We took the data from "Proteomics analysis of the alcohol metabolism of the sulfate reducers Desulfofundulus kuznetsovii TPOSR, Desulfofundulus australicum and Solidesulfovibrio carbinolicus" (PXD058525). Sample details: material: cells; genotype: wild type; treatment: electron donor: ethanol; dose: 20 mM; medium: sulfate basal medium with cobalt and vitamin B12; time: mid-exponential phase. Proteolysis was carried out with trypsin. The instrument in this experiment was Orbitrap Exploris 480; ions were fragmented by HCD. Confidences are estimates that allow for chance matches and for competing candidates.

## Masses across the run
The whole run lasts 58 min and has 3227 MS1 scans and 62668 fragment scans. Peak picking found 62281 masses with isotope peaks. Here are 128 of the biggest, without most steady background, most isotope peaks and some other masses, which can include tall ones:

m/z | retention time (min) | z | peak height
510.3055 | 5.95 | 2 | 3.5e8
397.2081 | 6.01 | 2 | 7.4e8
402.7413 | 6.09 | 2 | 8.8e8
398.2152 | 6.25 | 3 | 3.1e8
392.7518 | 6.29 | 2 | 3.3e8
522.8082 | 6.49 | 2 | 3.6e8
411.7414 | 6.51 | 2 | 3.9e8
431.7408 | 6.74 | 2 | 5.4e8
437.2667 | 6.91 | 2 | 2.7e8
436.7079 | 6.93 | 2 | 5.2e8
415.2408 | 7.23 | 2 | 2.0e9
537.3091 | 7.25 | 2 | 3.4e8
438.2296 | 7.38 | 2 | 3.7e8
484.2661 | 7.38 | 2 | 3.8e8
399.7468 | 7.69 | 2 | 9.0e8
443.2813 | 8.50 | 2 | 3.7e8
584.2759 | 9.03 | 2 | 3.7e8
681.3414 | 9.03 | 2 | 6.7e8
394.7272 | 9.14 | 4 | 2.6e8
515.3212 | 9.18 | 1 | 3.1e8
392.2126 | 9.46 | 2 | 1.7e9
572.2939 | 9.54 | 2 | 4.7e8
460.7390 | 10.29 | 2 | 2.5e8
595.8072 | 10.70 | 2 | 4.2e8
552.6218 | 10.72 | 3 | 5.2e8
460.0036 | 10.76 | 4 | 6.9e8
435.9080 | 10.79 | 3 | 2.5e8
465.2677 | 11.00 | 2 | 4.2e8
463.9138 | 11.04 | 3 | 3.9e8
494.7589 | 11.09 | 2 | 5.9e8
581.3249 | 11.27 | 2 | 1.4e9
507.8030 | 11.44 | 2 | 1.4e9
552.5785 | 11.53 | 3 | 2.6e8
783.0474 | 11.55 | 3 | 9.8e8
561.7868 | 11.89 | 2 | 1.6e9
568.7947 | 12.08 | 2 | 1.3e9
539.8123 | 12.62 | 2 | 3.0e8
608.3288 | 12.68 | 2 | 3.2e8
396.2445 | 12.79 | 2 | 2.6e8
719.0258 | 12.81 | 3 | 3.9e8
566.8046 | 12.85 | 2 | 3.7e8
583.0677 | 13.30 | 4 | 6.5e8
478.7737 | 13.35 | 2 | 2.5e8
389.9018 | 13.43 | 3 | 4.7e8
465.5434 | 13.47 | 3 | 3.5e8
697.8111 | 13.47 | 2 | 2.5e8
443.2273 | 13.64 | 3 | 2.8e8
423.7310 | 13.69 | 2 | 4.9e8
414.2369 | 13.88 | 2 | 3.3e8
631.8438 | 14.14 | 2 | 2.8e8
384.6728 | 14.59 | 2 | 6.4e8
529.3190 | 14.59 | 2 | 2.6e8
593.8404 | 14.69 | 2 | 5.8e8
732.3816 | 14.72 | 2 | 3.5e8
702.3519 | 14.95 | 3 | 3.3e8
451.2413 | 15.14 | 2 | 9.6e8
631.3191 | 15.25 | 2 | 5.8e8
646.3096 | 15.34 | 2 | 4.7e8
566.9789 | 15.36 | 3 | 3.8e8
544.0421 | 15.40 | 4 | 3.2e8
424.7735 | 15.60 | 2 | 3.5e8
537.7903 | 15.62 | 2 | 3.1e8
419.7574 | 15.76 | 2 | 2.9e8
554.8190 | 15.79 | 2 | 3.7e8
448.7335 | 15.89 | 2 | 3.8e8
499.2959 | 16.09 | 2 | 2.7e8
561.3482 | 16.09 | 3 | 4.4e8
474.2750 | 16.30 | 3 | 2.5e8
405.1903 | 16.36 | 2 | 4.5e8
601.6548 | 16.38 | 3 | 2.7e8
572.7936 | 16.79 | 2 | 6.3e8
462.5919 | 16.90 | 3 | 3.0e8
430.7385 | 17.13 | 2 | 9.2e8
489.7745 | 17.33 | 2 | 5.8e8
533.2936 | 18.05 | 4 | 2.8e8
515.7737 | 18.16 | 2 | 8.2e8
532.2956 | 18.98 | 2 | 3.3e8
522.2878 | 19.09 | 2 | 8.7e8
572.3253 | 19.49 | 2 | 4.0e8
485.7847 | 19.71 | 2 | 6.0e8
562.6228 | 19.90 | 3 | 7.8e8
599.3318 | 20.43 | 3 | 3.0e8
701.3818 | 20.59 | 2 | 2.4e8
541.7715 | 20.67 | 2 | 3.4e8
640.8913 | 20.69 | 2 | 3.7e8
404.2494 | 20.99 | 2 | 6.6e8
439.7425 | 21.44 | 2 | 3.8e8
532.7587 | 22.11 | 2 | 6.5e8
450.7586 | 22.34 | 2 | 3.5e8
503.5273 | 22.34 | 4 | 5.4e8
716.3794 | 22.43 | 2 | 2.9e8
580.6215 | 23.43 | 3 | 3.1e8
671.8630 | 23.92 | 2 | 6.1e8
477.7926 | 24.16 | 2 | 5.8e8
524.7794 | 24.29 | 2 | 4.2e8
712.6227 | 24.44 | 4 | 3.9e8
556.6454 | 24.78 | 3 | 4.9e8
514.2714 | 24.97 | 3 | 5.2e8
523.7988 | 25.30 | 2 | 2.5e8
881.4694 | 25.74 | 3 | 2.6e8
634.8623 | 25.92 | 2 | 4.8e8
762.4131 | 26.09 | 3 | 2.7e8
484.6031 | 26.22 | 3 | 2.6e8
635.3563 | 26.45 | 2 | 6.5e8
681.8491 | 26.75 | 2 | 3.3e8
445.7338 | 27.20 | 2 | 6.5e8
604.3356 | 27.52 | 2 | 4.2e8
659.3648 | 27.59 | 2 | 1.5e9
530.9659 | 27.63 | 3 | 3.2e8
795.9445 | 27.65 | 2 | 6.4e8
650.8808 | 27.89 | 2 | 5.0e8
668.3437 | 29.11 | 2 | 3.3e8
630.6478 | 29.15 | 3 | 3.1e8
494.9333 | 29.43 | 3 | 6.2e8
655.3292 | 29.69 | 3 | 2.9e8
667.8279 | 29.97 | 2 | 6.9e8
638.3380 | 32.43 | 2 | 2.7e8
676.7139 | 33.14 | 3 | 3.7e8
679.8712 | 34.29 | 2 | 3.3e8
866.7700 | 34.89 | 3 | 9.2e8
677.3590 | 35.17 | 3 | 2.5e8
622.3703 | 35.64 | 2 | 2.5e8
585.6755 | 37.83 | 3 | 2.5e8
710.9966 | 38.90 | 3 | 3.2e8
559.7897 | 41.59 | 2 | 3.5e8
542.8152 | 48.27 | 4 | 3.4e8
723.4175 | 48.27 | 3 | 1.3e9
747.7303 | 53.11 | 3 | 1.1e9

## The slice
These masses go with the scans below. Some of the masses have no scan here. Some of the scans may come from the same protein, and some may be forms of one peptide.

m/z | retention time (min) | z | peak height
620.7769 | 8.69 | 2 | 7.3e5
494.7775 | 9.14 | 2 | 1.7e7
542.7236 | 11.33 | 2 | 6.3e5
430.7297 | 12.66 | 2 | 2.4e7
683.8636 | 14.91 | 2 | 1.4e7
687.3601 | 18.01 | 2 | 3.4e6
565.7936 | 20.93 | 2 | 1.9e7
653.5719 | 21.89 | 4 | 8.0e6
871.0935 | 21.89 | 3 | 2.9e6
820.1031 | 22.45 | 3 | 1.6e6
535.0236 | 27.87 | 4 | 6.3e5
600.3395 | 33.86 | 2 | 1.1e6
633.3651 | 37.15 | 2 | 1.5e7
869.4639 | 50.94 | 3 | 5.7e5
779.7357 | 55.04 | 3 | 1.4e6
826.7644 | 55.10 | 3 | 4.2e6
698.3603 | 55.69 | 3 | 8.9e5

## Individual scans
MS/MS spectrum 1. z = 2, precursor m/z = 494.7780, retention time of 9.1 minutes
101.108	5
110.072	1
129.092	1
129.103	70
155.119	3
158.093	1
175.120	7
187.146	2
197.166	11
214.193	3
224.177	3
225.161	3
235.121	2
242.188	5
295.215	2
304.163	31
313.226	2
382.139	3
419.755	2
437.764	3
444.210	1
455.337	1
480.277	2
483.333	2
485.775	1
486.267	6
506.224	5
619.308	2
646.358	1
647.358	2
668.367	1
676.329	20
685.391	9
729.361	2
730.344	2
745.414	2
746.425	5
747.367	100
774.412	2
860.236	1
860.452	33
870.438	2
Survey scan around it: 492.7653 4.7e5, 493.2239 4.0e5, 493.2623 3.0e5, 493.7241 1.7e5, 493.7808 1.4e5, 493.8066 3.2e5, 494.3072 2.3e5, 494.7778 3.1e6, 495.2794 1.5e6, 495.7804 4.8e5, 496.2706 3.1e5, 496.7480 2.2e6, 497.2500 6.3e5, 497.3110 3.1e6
Assigned peaks: 175.120 -> y1+ +R, 304.163 -> y2+ +E, 506.224 -> y4+ +SD, 619.308 -> y5+ +L, 676.329 -> y6+ +G, 747.367 -> y7+ +A, 860.452 -> y8+ +I, 242.188 -> b2+ +KI, 313.226 -> b3+ +A, 483.333 -> b5+ +GL, 685.391 -> b7+ +SD, 158.093 -> y1-NH3+, 729.361 -> y7-H2O+, 730.344 -> y7-NH3+, 224.177 -> b2-H2O+, 225.161 -> b2-NH3+, 295.215 -> b3-H2O+, 668.367 -> b7-NH3+, 101.108 -> a1+, 214.193 -> a2+, 455.337 -> a5+, 485.775 -> precursor-H2O++, 486.267 -> precursor-NH3++
Leading candidate: KIAGLSDER, near certain, 99%

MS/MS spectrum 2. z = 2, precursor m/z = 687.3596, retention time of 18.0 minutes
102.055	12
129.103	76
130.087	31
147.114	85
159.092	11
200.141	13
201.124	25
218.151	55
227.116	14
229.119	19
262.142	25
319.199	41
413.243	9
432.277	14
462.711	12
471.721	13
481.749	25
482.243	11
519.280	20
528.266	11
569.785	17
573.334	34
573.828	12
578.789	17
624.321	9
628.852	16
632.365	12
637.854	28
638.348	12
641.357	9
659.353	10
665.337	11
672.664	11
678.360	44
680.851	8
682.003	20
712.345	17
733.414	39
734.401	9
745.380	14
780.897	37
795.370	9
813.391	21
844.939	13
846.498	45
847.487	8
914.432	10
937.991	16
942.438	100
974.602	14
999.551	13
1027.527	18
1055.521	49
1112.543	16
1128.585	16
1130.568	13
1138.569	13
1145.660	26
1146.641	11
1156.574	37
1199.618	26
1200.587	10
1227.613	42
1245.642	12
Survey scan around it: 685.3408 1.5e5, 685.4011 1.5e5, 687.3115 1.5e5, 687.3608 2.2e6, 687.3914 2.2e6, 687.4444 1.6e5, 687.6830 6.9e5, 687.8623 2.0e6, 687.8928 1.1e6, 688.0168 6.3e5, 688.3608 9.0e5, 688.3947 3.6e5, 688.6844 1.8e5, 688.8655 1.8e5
Assigned peaks: 147.114 -> y1+ +K, 218.151 -> y2+ +A, 319.199 -> y3+ +T, 1130.568 -> y10+, 712.345 -> b6+, 813.391 -> b7+ +T, 942.438 -> b8+ +E, 471.721 -> b8++, 1055.521 -> b9+ +L, 528.266 -> b9++, 1156.574 -> b10+ +T, 578.789 -> b10++, 1227.613 -> b11+ +A, 129.103 -> y1-H2O+, 130.087 -> y1-NH3+, 200.141 -> y2-H2O+, 201.124 -> y2-NH3+, 227.116 -> b2-NH3+, 462.711 -> b8-H2O++, 1138.569 -> b10-H2O+, 569.785 -> b10-H2O++, 1027.527 -> a9+, 1199.618 -> a11+, 678.360 -> precursor-H2O++, 102.055 -> immonium E
Leading candidate: SRFTGYTELTAK, near certain, 99%
Probably mixed in: VEGNKLTLSGIDK, 2+, precursor 687.39. Ions: 229.119 -> b2+, 262.142 -> y2+, 519.280 -> y5+, 632.365 -> y6+, 733.414 -> y7+, 846.498 -> y8+, 999.551 -> b10+, 1145.660 -> y11+

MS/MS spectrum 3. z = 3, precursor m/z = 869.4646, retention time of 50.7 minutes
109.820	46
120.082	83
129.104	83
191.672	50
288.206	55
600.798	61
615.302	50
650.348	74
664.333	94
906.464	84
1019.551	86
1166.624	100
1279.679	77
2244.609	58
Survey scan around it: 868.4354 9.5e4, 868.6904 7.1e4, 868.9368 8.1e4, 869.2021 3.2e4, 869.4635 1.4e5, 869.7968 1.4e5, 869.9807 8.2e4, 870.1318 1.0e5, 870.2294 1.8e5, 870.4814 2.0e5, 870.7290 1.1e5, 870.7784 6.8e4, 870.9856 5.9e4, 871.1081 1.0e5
Assigned peaks: 664.333 -> y6+, 906.464 -> y8+ +EL, 1019.551 -> y9+ +L, 1166.624 -> y10+ +F, 1279.679 -> y11+ +L, 129.104 -> y1-H2O+, 120.082 -> immonium F
Leading candidate: KAWKGSGETDPAVLFLELLESGMK, toss-up, 60%

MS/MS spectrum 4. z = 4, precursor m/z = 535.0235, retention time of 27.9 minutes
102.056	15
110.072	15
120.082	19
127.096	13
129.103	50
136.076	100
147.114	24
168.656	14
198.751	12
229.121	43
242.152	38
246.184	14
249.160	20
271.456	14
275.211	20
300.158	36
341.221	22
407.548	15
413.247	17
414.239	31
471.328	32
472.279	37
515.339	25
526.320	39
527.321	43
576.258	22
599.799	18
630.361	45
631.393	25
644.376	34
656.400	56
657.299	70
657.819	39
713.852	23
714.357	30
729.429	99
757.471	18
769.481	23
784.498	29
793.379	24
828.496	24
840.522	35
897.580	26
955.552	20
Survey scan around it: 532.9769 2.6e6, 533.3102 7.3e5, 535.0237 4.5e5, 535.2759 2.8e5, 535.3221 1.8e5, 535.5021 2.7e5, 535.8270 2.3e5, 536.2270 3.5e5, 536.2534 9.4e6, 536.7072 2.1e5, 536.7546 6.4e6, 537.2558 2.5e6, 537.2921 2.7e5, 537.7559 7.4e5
Assigned peaks: 147.114 -> y1+ +K, 275.211 -> y2+ +K, 631.393 -> y5+ +GLW, 599.799 -> y10++, 657.299 -> y11++ +D, 713.852 -> y12++ +L, 129.103 -> y1-H2O+, 249.160 -> a2+, 102.056 -> immonium E, 110.072 -> immonium H, 136.076 -> immonium Y, 714.357 -> y12++ iso1
Leading candidate: LYATVYLDDDEAHGLWKK, very likely, 90%

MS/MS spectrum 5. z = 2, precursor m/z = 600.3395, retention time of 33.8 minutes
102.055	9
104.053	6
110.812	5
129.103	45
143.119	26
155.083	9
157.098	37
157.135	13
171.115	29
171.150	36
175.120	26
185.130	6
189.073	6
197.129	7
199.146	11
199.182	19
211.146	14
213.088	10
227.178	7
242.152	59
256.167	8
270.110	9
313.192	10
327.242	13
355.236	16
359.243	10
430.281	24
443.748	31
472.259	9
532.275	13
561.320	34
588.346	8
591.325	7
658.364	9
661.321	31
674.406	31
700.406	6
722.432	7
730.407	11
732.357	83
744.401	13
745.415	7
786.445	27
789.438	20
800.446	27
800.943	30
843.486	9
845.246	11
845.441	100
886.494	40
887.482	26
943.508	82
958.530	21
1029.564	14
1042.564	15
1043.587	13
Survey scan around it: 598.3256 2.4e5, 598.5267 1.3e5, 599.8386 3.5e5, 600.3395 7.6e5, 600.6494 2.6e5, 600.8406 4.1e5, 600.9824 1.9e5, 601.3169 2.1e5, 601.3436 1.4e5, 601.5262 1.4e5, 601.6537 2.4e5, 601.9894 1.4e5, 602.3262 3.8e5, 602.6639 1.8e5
Assigned peaks: 175.120 -> y1+ +R, 532.275 -> y4+ +ELD, 661.321 -> y5+ +E, 732.357 -> y6+ +A, 845.441 -> y7+ +L, 958.530 -> y8+ +I, 1029.564 -> y9+ +A, 171.115 -> b2+ +GL, 242.152 -> b3+ +A, 355.236 -> b4+ +I, 143.119 -> a2+, 327.242 -> a4+, 102.055 -> immonium E
Leading candidate: GLAILAEELDR, near certain, 99%

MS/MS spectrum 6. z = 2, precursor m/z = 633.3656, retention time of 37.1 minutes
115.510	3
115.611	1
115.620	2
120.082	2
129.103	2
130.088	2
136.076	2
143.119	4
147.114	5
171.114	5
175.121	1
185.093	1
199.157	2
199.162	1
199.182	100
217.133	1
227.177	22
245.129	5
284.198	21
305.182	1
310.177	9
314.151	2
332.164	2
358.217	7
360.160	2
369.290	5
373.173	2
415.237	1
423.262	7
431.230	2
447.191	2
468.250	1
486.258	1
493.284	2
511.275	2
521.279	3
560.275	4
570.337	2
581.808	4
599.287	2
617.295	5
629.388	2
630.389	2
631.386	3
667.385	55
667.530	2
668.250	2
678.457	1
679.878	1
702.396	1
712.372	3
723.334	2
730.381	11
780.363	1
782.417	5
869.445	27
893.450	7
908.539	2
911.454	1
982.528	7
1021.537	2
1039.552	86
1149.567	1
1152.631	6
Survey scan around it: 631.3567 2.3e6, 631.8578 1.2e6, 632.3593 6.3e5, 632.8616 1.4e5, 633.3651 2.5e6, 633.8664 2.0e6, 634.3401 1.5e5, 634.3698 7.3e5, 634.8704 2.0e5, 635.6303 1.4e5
Assigned peaks: 147.114 -> y1+ +K, 310.177 -> y2+ +Y, 423.262 -> y3+ +L, 570.337 -> y4+ +F, 667.385 -> y5+ +P, 782.417 -> y6+ +D, 869.445 -> y7+ +S, 982.528 -> y8+ +L, 1039.552 -> y9+ +G, 1152.631 -> y10+ +I, 227.177 -> b2+ +LI, 284.198 -> b3+ +G, 129.103 -> y1-H2O+, 130.088 -> y1-NH3+, 1021.537 -> y9-H2O+, 511.275 -> y9-H2O++, 199.182 -> a2+, 143.119 -> int IG-CO, 171.114 -> int IG, 217.133 -> int PF-CO, 245.129 -> int PF, 358.217 -> int PFL, 360.160 -> int DPF, 373.173 -> int GLSD, 447.191 -> int SDPF, 521.279 -> int PFLY, 120.082 -> immonium F, 136.076 -> immonium Y
Leading candidate: LIGLSDPFLYK, near certain, 99%

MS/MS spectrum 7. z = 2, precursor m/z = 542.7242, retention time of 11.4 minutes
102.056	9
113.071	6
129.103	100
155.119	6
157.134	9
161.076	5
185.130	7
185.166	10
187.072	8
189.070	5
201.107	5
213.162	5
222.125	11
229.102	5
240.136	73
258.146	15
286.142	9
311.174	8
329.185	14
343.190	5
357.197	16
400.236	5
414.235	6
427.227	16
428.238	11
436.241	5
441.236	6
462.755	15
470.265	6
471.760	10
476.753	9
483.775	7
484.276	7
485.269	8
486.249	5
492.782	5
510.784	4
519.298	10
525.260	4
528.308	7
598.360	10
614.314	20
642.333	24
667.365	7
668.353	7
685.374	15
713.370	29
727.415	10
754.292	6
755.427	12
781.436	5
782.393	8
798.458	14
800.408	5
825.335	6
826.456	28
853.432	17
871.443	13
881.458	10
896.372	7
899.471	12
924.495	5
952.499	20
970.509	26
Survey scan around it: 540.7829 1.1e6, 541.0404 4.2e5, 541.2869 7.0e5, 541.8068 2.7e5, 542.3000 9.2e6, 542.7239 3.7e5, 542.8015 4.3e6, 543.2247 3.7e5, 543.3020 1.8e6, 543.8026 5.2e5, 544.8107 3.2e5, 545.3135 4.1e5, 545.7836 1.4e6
Assigned peaks: 754.292 -> y6+, 825.335 -> y7+ +A, 896.372 -> y8+ +A, 189.070 -> b2+ +GM, 161.076 -> a2+, 102.056 -> immonium E
Leading candidate: GMAADEDGYR, very likely, 90%

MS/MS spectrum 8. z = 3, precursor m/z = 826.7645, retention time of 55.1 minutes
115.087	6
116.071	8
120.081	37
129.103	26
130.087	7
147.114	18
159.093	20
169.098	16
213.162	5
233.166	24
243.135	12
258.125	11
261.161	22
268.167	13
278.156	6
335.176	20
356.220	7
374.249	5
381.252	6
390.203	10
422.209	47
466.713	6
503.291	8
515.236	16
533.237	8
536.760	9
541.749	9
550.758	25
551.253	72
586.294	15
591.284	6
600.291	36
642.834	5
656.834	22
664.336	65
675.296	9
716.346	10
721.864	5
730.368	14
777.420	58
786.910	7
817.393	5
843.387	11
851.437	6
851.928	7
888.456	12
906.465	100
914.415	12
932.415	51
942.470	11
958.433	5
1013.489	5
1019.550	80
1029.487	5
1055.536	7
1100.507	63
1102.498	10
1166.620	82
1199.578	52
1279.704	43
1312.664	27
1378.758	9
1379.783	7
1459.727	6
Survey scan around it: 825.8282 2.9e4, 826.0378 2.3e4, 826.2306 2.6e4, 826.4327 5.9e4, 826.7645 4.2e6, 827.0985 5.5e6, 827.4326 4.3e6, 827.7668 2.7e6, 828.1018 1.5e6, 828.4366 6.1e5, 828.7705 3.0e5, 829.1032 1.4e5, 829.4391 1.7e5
Assigned peaks: 147.114 -> y1+ +K, 278.156 -> y2+ +M, 335.176 -> y3+ +G, 422.209 -> y4+ +S, 551.253 -> y5+ +E, 664.336 -> y6+ +L, 777.420 -> y7+ +L, 906.465 -> y8+ +E, 1019.550 -> y9+ +L, 1166.620 -> y10+ +F, 1279.704 -> y11+ +L, 258.125 -> b2+ +AW, 716.346 -> b7+, 817.393 -> b8+ +T, 932.415 -> b9+ +D, 466.713 -> b9++, 515.236 -> b10++ +P, 1100.507 -> b11+ +A, 550.758 -> b11++, 1199.578 -> b12+ +V, 600.291 -> b12++, 1312.664 -> b13+ +L, 656.834 -> b13++, 1459.727 -> b14+ +F, 730.368 -> b14++, 786.910 -> b15++ +L, 851.437 -> b16++ +E, 129.103 -> y1-H2O+, 130.087 -> y1-NH3+, 533.237 -> y5-H2O+, 888.456 -> y8-H2O+, 541.749 -> b11-H2O++, 591.284 -> b12-H2O++, 169.098 -> int PA, 213.162 -> int VL, 233.166 -> int LF-CO, 243.135 -> int LE, 261.161 -> int LF, 268.167 -> int PAV, 356.220 -> int LEL, 374.249 -> int LFL, 381.252 -> int PAVL, 390.203 -> int FLE, 503.291 -> int LFLE, 120.081 -> immonium F, 159.093 -> immonium W
Leading candidate: AWKGSGETDPAVLFLELLESGMK, near certain, 99%

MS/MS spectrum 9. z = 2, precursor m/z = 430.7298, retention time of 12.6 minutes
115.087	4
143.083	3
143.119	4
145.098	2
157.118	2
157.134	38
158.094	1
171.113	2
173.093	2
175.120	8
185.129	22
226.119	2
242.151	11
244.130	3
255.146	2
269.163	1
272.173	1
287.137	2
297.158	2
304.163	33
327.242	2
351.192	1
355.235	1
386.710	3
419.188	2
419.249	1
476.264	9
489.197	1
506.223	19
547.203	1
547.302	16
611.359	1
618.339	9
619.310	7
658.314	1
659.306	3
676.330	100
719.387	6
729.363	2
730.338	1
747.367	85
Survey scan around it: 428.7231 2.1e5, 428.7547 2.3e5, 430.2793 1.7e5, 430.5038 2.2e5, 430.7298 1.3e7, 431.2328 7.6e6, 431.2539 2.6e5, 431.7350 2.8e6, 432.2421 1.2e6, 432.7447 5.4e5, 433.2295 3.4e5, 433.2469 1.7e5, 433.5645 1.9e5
Against scan 1, the neutral mass is about 128.10 Da lighter. Shared peaks include that scan's y1+, y2+, y4+, y5+, y6+ and y7+. Moved by the same mass: that scan's b3+ to 185.129 (b2+ here), b5+ to 355.235 (b4+ here).
Assigned peaks: 175.120 -> y1+ +R, 304.163 -> y2+ +E, 419.188 -> y3+ +D, 506.223 -> y4+ +S, 619.310 -> y5+ +L, 676.330 -> y6+ +G, 747.367 -> y7+ +A, 185.129 -> b2+ +IA, 242.151 -> b3+ +G, 355.235 -> b4+ +L, 158.094 -> y1-NH3+, 287.137 -> y2-NH3+, 489.197 -> y4-NH3+, 658.314 -> y6-H2O+, 659.306 -> y6-NH3+, 729.363 -> y7-H2O+, 730.338 -> y7-NH3+, 157.134 -> a2+, 327.242 -> a4+, 143.119 -> int GL-CO, 171.113 -> int GL
Leading candidate: IAGLSDER, near certain, 99%
Probably mixed in: AATAAGFPR, 2+, precursor 431.24. Ions: 143.083 -> b2+, 244.130 -> b3+, 272.173 -> y2+, 476.264 -> y4+, 547.302 -> y5+, 618.339 -> y6+, 719.387 -> y7+

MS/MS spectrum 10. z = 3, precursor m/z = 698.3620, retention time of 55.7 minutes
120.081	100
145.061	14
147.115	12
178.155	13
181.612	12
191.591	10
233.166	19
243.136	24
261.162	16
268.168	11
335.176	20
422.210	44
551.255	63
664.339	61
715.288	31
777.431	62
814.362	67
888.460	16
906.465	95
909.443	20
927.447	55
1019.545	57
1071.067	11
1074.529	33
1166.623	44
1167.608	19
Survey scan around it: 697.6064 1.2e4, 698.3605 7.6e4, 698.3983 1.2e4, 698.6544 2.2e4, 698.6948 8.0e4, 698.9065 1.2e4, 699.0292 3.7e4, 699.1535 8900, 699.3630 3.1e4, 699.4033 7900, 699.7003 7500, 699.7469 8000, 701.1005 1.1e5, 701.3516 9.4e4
Against scan 8, the neutral mass is about 385.21 Da lighter. The peaks in common include scan 8's y3+, y4+, y5+, y6+, y7+, y8+, y9+ and y10+. Shifted by that mass: that scan's b11+ to 715.288 (b8+ here), b12+ to 814.362 (b9+ here), b13+ to 927.447 (b10+ here), b14+ to 1074.529 (b11+ here).
Assigned peaks: 147.115 -> y1+ +K, 335.176 -> y3+ +GM, 422.210 -> y4+ +S, 551.255 -> y5+ +E, 664.339 -> y6+ +L, 777.431 -> y7+ +L, 906.465 -> y8+ +E, 1019.545 -> y9+ +L, 1166.623 -> y10+ +F, 145.061 -> b2+ +GS, 715.288 -> b8+, 814.362 -> b9+ +V, 927.447 -> b10+ +L, 1074.529 -> b11+ +F, 888.460 -> y8-H2O+, 909.443 -> b10-H2O+, 233.166 -> int LF-CO, 243.136 -> int LE, 261.162 -> int LF, 268.168 -> int PAV, 120.081 -> immonium F
Leading candidate: GSGETDPAVLFLELLESGMK, near certain, 99%

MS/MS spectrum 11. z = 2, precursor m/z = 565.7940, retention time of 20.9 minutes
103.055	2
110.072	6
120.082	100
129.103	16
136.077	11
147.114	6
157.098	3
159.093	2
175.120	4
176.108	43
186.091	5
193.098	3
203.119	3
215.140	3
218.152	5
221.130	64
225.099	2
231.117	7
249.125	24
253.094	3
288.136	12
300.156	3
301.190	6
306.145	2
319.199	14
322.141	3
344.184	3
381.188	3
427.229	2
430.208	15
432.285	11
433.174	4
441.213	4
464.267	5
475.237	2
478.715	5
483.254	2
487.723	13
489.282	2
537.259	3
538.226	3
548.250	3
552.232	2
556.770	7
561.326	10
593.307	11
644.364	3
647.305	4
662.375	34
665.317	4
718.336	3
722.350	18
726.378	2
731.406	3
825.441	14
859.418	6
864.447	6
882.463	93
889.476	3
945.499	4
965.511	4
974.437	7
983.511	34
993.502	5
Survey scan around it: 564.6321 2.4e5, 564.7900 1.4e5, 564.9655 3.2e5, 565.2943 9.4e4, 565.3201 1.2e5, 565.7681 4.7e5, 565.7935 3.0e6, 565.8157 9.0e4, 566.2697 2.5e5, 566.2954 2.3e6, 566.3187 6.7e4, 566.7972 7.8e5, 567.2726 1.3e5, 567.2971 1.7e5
Compared with scan 2, the neutral mass is about 243.13 Da lighter. Recurring here: scan 2's y1+, y2+ and y3+.
Assigned peaks: 147.114 -> y1+ +K, 218.152 -> y2+ +A, 319.199 -> y3+ +T, 432.285 -> y4+ +L, 561.326 -> y5+ +E, 662.375 -> y6+ +T, 825.441 -> y7+ +Y, 882.463 -> y8+ +G, 983.511 -> y9+ +T, 249.125 -> b2+ +FT, 306.145 -> b3+ +G, 129.103 -> y1-H2O+, 301.190 -> y3-H2O+, 644.364 -> y6-H2O+, 864.447 -> y8-H2O+, 483.254 -> y9-H2O++, 231.117 -> b2-H2O+, 288.136 -> b3-H2O+, 221.130 -> a2+, 215.140 -> int LT, 322.141 -> int TGY, 344.184 -> int TEL, 120.082 -> immonium F, 136.077 -> immonium Y
Leading candidate: FTGYTELTAK, near certain, 99%

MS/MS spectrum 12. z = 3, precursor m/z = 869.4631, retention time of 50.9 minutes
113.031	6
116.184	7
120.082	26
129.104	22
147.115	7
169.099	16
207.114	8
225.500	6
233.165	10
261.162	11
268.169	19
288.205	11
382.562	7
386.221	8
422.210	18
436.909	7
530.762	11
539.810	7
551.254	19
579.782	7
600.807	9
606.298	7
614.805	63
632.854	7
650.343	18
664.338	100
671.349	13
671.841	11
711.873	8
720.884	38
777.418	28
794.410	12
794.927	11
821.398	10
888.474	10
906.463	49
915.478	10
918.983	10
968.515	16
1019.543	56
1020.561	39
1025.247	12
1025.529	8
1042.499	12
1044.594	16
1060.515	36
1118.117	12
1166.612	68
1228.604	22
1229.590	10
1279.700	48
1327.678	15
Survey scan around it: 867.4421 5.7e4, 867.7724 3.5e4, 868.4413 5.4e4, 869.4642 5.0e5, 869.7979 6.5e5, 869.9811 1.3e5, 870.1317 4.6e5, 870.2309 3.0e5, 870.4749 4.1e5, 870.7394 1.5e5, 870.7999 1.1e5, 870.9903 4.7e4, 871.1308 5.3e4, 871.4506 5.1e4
Compared with scan 8, this peptide measures about 128.10 Da heavier. Recurring here: scan 8's y4+, y5+, y6+, y7+, y8+, y9+, y10+ and y11+. Shifted by that mass, divided by the ion's charge: scan 8's b2+ to 386.221 (b3+ here), b9+ to 1060.515 (b10+ here), b9++ to 530.762 (b10++ here), b11+ to 1228.604 (b12+ here), b11++ to 614.805 (b12++ here).
Assigned peaks: 147.115 -> y1+ +K, 422.210 -> y4+ +SGM, 551.254 -> y5+ +E, 664.338 -> y6+ +L, 777.418 -> y7+ +L, 906.463 -> y8+ +E, 1019.543 -> y9+ +L, 1166.612 -> y10+ +F, 1279.700 -> y11+ +L, 386.221 -> b3+ +KAW, 1060.515 -> b10+, 530.762 -> b10++, 1228.604 -> b12+ +PA, 614.805 -> b12++, 1327.678 -> b13+ +V, 720.884 -> b14++ +L, 794.410 -> b15++ +F, 915.478 -> b17++ +LE, 129.104 -> y1-H2O+, 1042.499 -> b10-H2O+, 606.298 -> b12-NH3++, 711.873 -> b14-H2O++, 169.099 -> int PA, 233.165 -> int LF-CO, 261.162 -> int LF, 268.169 -> int PAV, 120.082 -> immonium F
Leading candidate: KAWKGSGETDPAVLFLELLESGMK, near certain, 99%

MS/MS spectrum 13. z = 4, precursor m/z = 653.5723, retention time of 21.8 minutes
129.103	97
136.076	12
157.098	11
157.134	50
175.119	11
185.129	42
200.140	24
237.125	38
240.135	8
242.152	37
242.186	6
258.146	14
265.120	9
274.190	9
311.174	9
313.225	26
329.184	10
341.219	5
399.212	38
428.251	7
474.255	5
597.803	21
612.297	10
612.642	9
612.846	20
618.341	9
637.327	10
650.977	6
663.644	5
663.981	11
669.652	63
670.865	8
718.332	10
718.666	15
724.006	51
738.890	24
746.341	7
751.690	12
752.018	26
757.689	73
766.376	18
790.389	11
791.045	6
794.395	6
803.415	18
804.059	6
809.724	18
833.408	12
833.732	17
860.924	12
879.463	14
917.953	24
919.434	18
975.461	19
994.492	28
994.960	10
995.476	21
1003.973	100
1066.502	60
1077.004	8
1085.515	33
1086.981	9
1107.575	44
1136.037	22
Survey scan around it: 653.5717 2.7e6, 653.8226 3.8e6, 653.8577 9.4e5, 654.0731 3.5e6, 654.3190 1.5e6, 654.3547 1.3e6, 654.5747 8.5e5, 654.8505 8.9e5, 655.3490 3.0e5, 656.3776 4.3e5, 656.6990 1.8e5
Assigned peaks: 175.119 -> y1+ +R, 399.212 -> y3+ +HS, 612.846 -> y11++, 738.890 -> y13++ +HD, 803.415 -> y14++ +E, 860.924 -> y15++ +D, 917.953 -> y16++ +N, 612.297 -> y16+++, 975.461 -> y17++ +D, 1003.973 -> y18++ +G, 669.652 -> y18+++, 1085.515 -> y19++ +Y, 724.006 -> y19+++, 1136.037 -> y20++ +T, 757.689 -> y20+++, 809.724 -> y22+++ +GV, 833.408 -> y23+++ +A, 185.129 -> b2+ +IA, 242.152 -> b3+ +G, 341.219 -> b4+ +V, 794.395 -> y14-H2O++, 994.960 -> y18-H2O++, 1077.004 -> y19-NH3++, 157.134 -> a2+, 129.103 -> int GV-CO, 157.098 -> int GV, 237.125 -> int TY-CO, 240.135 -> int GVT-H2O, 258.146 -> int GVT, 265.120 -> int TY, 329.184 -> int AGVT, 136.076 -> immonium Y
Leading candidate: IAGVTYGDNDEHDTALRVIGDHSR, near certain, 99%
Probably mixed in: AKLDLEYAEVR, 2+, precursor 653.86. Ions: 200.140 -> b2+, 274.190 -> y2+, 313.225 -> b3+, 428.251 -> b4+, 766.376 -> y6+, 879.463 -> y7+, 994.492 -> y8+, 1107.575 -> y9+

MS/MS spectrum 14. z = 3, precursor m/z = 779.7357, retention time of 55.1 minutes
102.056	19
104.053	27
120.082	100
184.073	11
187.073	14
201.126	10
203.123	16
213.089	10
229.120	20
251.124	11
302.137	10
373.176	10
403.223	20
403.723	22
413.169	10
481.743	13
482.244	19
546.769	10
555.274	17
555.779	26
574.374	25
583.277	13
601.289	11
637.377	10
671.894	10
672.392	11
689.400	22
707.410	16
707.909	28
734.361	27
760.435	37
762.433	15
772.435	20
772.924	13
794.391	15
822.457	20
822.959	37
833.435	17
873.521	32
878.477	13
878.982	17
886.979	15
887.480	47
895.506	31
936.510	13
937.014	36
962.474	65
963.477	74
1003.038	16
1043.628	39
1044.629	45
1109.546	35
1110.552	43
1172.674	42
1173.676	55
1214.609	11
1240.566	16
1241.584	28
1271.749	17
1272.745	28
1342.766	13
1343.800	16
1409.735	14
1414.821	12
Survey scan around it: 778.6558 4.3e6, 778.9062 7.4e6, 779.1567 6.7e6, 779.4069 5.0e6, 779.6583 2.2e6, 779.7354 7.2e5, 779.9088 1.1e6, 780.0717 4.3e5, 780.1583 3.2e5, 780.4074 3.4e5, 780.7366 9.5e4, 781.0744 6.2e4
Assigned peaks: 794.391 -> y7+, 1409.735 -> y12+, 895.506 -> y16++, 886.979 -> y16-NH3++, 184.073 -> b3-H2O+, 102.056 -> immonium E, 104.053 -> immonium M, 120.082 -> immonium F, 887.480 -> y16-NH3++ iso1
Leading candidate: GSGETDPAVLFLELLESGMKSR via the M+1 peak, toss-up, 50%

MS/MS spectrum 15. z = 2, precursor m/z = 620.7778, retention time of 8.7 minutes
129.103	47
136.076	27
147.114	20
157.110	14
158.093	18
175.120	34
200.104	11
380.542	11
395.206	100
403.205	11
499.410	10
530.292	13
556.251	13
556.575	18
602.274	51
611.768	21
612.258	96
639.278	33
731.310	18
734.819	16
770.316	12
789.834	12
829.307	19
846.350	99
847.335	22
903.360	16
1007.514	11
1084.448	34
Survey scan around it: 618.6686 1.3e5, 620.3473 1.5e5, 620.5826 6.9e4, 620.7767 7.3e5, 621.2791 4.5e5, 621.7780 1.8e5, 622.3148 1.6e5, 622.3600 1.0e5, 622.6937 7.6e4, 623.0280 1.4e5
Assigned peaks: 175.120 -> y1+ +R, 395.206 -> y3+ +GY, 639.278 -> y5+ +ED, 1084.448 -> y10+, 602.274 -> b6+, 731.310 -> b7+ +E, 846.350 -> b8+ +D, 903.360 -> b9+ +G, 157.110 -> y1-H2O+, 158.093 -> y1-NH3+, 829.307 -> b8-NH3+, 611.768 -> precursor-H2O++, 612.258 -> precursor-NH3++, 136.076 -> immonium Y
Leading candidate: RGMAADEDGYR, near certain, 99%

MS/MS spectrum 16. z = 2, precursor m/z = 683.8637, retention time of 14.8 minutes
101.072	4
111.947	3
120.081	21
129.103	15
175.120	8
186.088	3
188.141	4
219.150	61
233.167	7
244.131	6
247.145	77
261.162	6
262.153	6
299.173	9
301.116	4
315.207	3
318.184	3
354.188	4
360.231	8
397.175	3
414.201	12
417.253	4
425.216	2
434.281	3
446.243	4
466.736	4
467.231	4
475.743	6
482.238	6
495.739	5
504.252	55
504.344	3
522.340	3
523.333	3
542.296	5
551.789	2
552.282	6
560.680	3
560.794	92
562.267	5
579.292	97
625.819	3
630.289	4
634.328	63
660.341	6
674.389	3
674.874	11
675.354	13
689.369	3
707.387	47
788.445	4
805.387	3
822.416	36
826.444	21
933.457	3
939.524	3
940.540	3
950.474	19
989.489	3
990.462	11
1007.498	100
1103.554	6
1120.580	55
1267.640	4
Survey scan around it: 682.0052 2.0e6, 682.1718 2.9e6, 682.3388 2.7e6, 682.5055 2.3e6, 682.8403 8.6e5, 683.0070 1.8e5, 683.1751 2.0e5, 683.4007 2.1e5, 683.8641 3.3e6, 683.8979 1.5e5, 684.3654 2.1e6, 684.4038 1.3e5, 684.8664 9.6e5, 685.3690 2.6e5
Assigned peaks: 175.120 -> y1+ +R, 262.153 -> y2+ +S, 425.216 -> y3+ +Y, 482.238 -> y4+ +G, 579.292 -> y5+ +P, 707.387 -> y6+ +K, 822.416 -> y7+ +D, 950.474 -> y8+ +Q, 475.743 -> y8++, 1007.498 -> y9+ +G, 504.252 -> y9++, 1120.580 -> y10+ +L, 560.794 -> y10++, 1267.640 -> y11+ +F, 634.328 -> y11++, 247.145 -> b2+ +VF, 360.231 -> b3+ +L, 417.253 -> b4+ +G, 660.341 -> b6+ +QD, 562.267 -> y5-NH3+, 805.387 -> y7-NH3+, 466.736 -> y8-H2O++, 467.231 -> y8-NH3++, 989.489 -> y9-H2O+, 990.462 -> y9-NH3+, 495.739 -> y9-NH3++, 1103.554 -> y10-NH3+, 551.789 -> y10-H2O++, 552.282 -> y10-NH3++, 625.819 -> y11-NH3++, 219.150 -> a2+, 675.354 -> precursor-NH3++, 186.088 -> int GQ, 233.167 -> int FL-CO, 244.131 -> int DK, 261.162 -> int FL, 299.173 -> int LGQ, 301.116 -> int GQD, 318.184 -> int FLG, 414.201 -> int LGQD, 446.243 -> int FLGQ, 101.072 -> immonium Q, 120.081 -> immonium F
Leading candidate: VFLGQDKPGYSR, near certain, 99%

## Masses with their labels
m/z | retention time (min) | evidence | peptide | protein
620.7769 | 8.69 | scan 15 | RGMAADEDGYR | alaS
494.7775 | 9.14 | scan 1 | KIAGLSDER | alaS
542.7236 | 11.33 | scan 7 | GMAADEDGYR | alaS
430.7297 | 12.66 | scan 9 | IAGLSDER | alaS
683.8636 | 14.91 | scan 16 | VFLGQDKPGYSR | alaS
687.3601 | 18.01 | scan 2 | SRFTGYTELTAK | alaS
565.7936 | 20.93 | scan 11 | FTGYTELTAK | alaS
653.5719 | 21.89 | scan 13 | IAGVTYGDNDEHDTALRVIGDHSR | alaS
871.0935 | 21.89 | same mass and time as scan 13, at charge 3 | IAGVTYGDNDEHDTALRVIGDHSR | alaS
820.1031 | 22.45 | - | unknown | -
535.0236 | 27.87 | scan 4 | LYATVYLDDDEAHGLWKK | alaS
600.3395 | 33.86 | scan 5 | GLAILAEELDR | alaS
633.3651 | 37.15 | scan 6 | LIGLSDPFLYK | alaS
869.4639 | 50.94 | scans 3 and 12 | KAWKGSGETDPAVLFLELLESGMK | alaS
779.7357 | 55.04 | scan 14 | GSGETDPAVLFLELLESGMKSR via the M+1 peak (uncertain) | alaS, if the peptide is right
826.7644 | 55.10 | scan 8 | AWKGSGETDPAVLFLELLESGMK | alaS
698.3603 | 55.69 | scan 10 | GSGETDPAVLFLELLESGMK | alaS

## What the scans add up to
- Scans 1, 2, 4, 5, 6, 7, 8, 9, 10, 11, 12, 13, 15 and 16: 14 peptides of Alanine--tRNA ligase (alaS, A0A4P6HHZ8, Solidesulfovibrio carbinolicus). These scans cover residues 49-60, 125-150, 261-284, 318-328, 369-379, 414-424 and 436-471 of its 880 residues. Scans 3 and 14 may belong here too.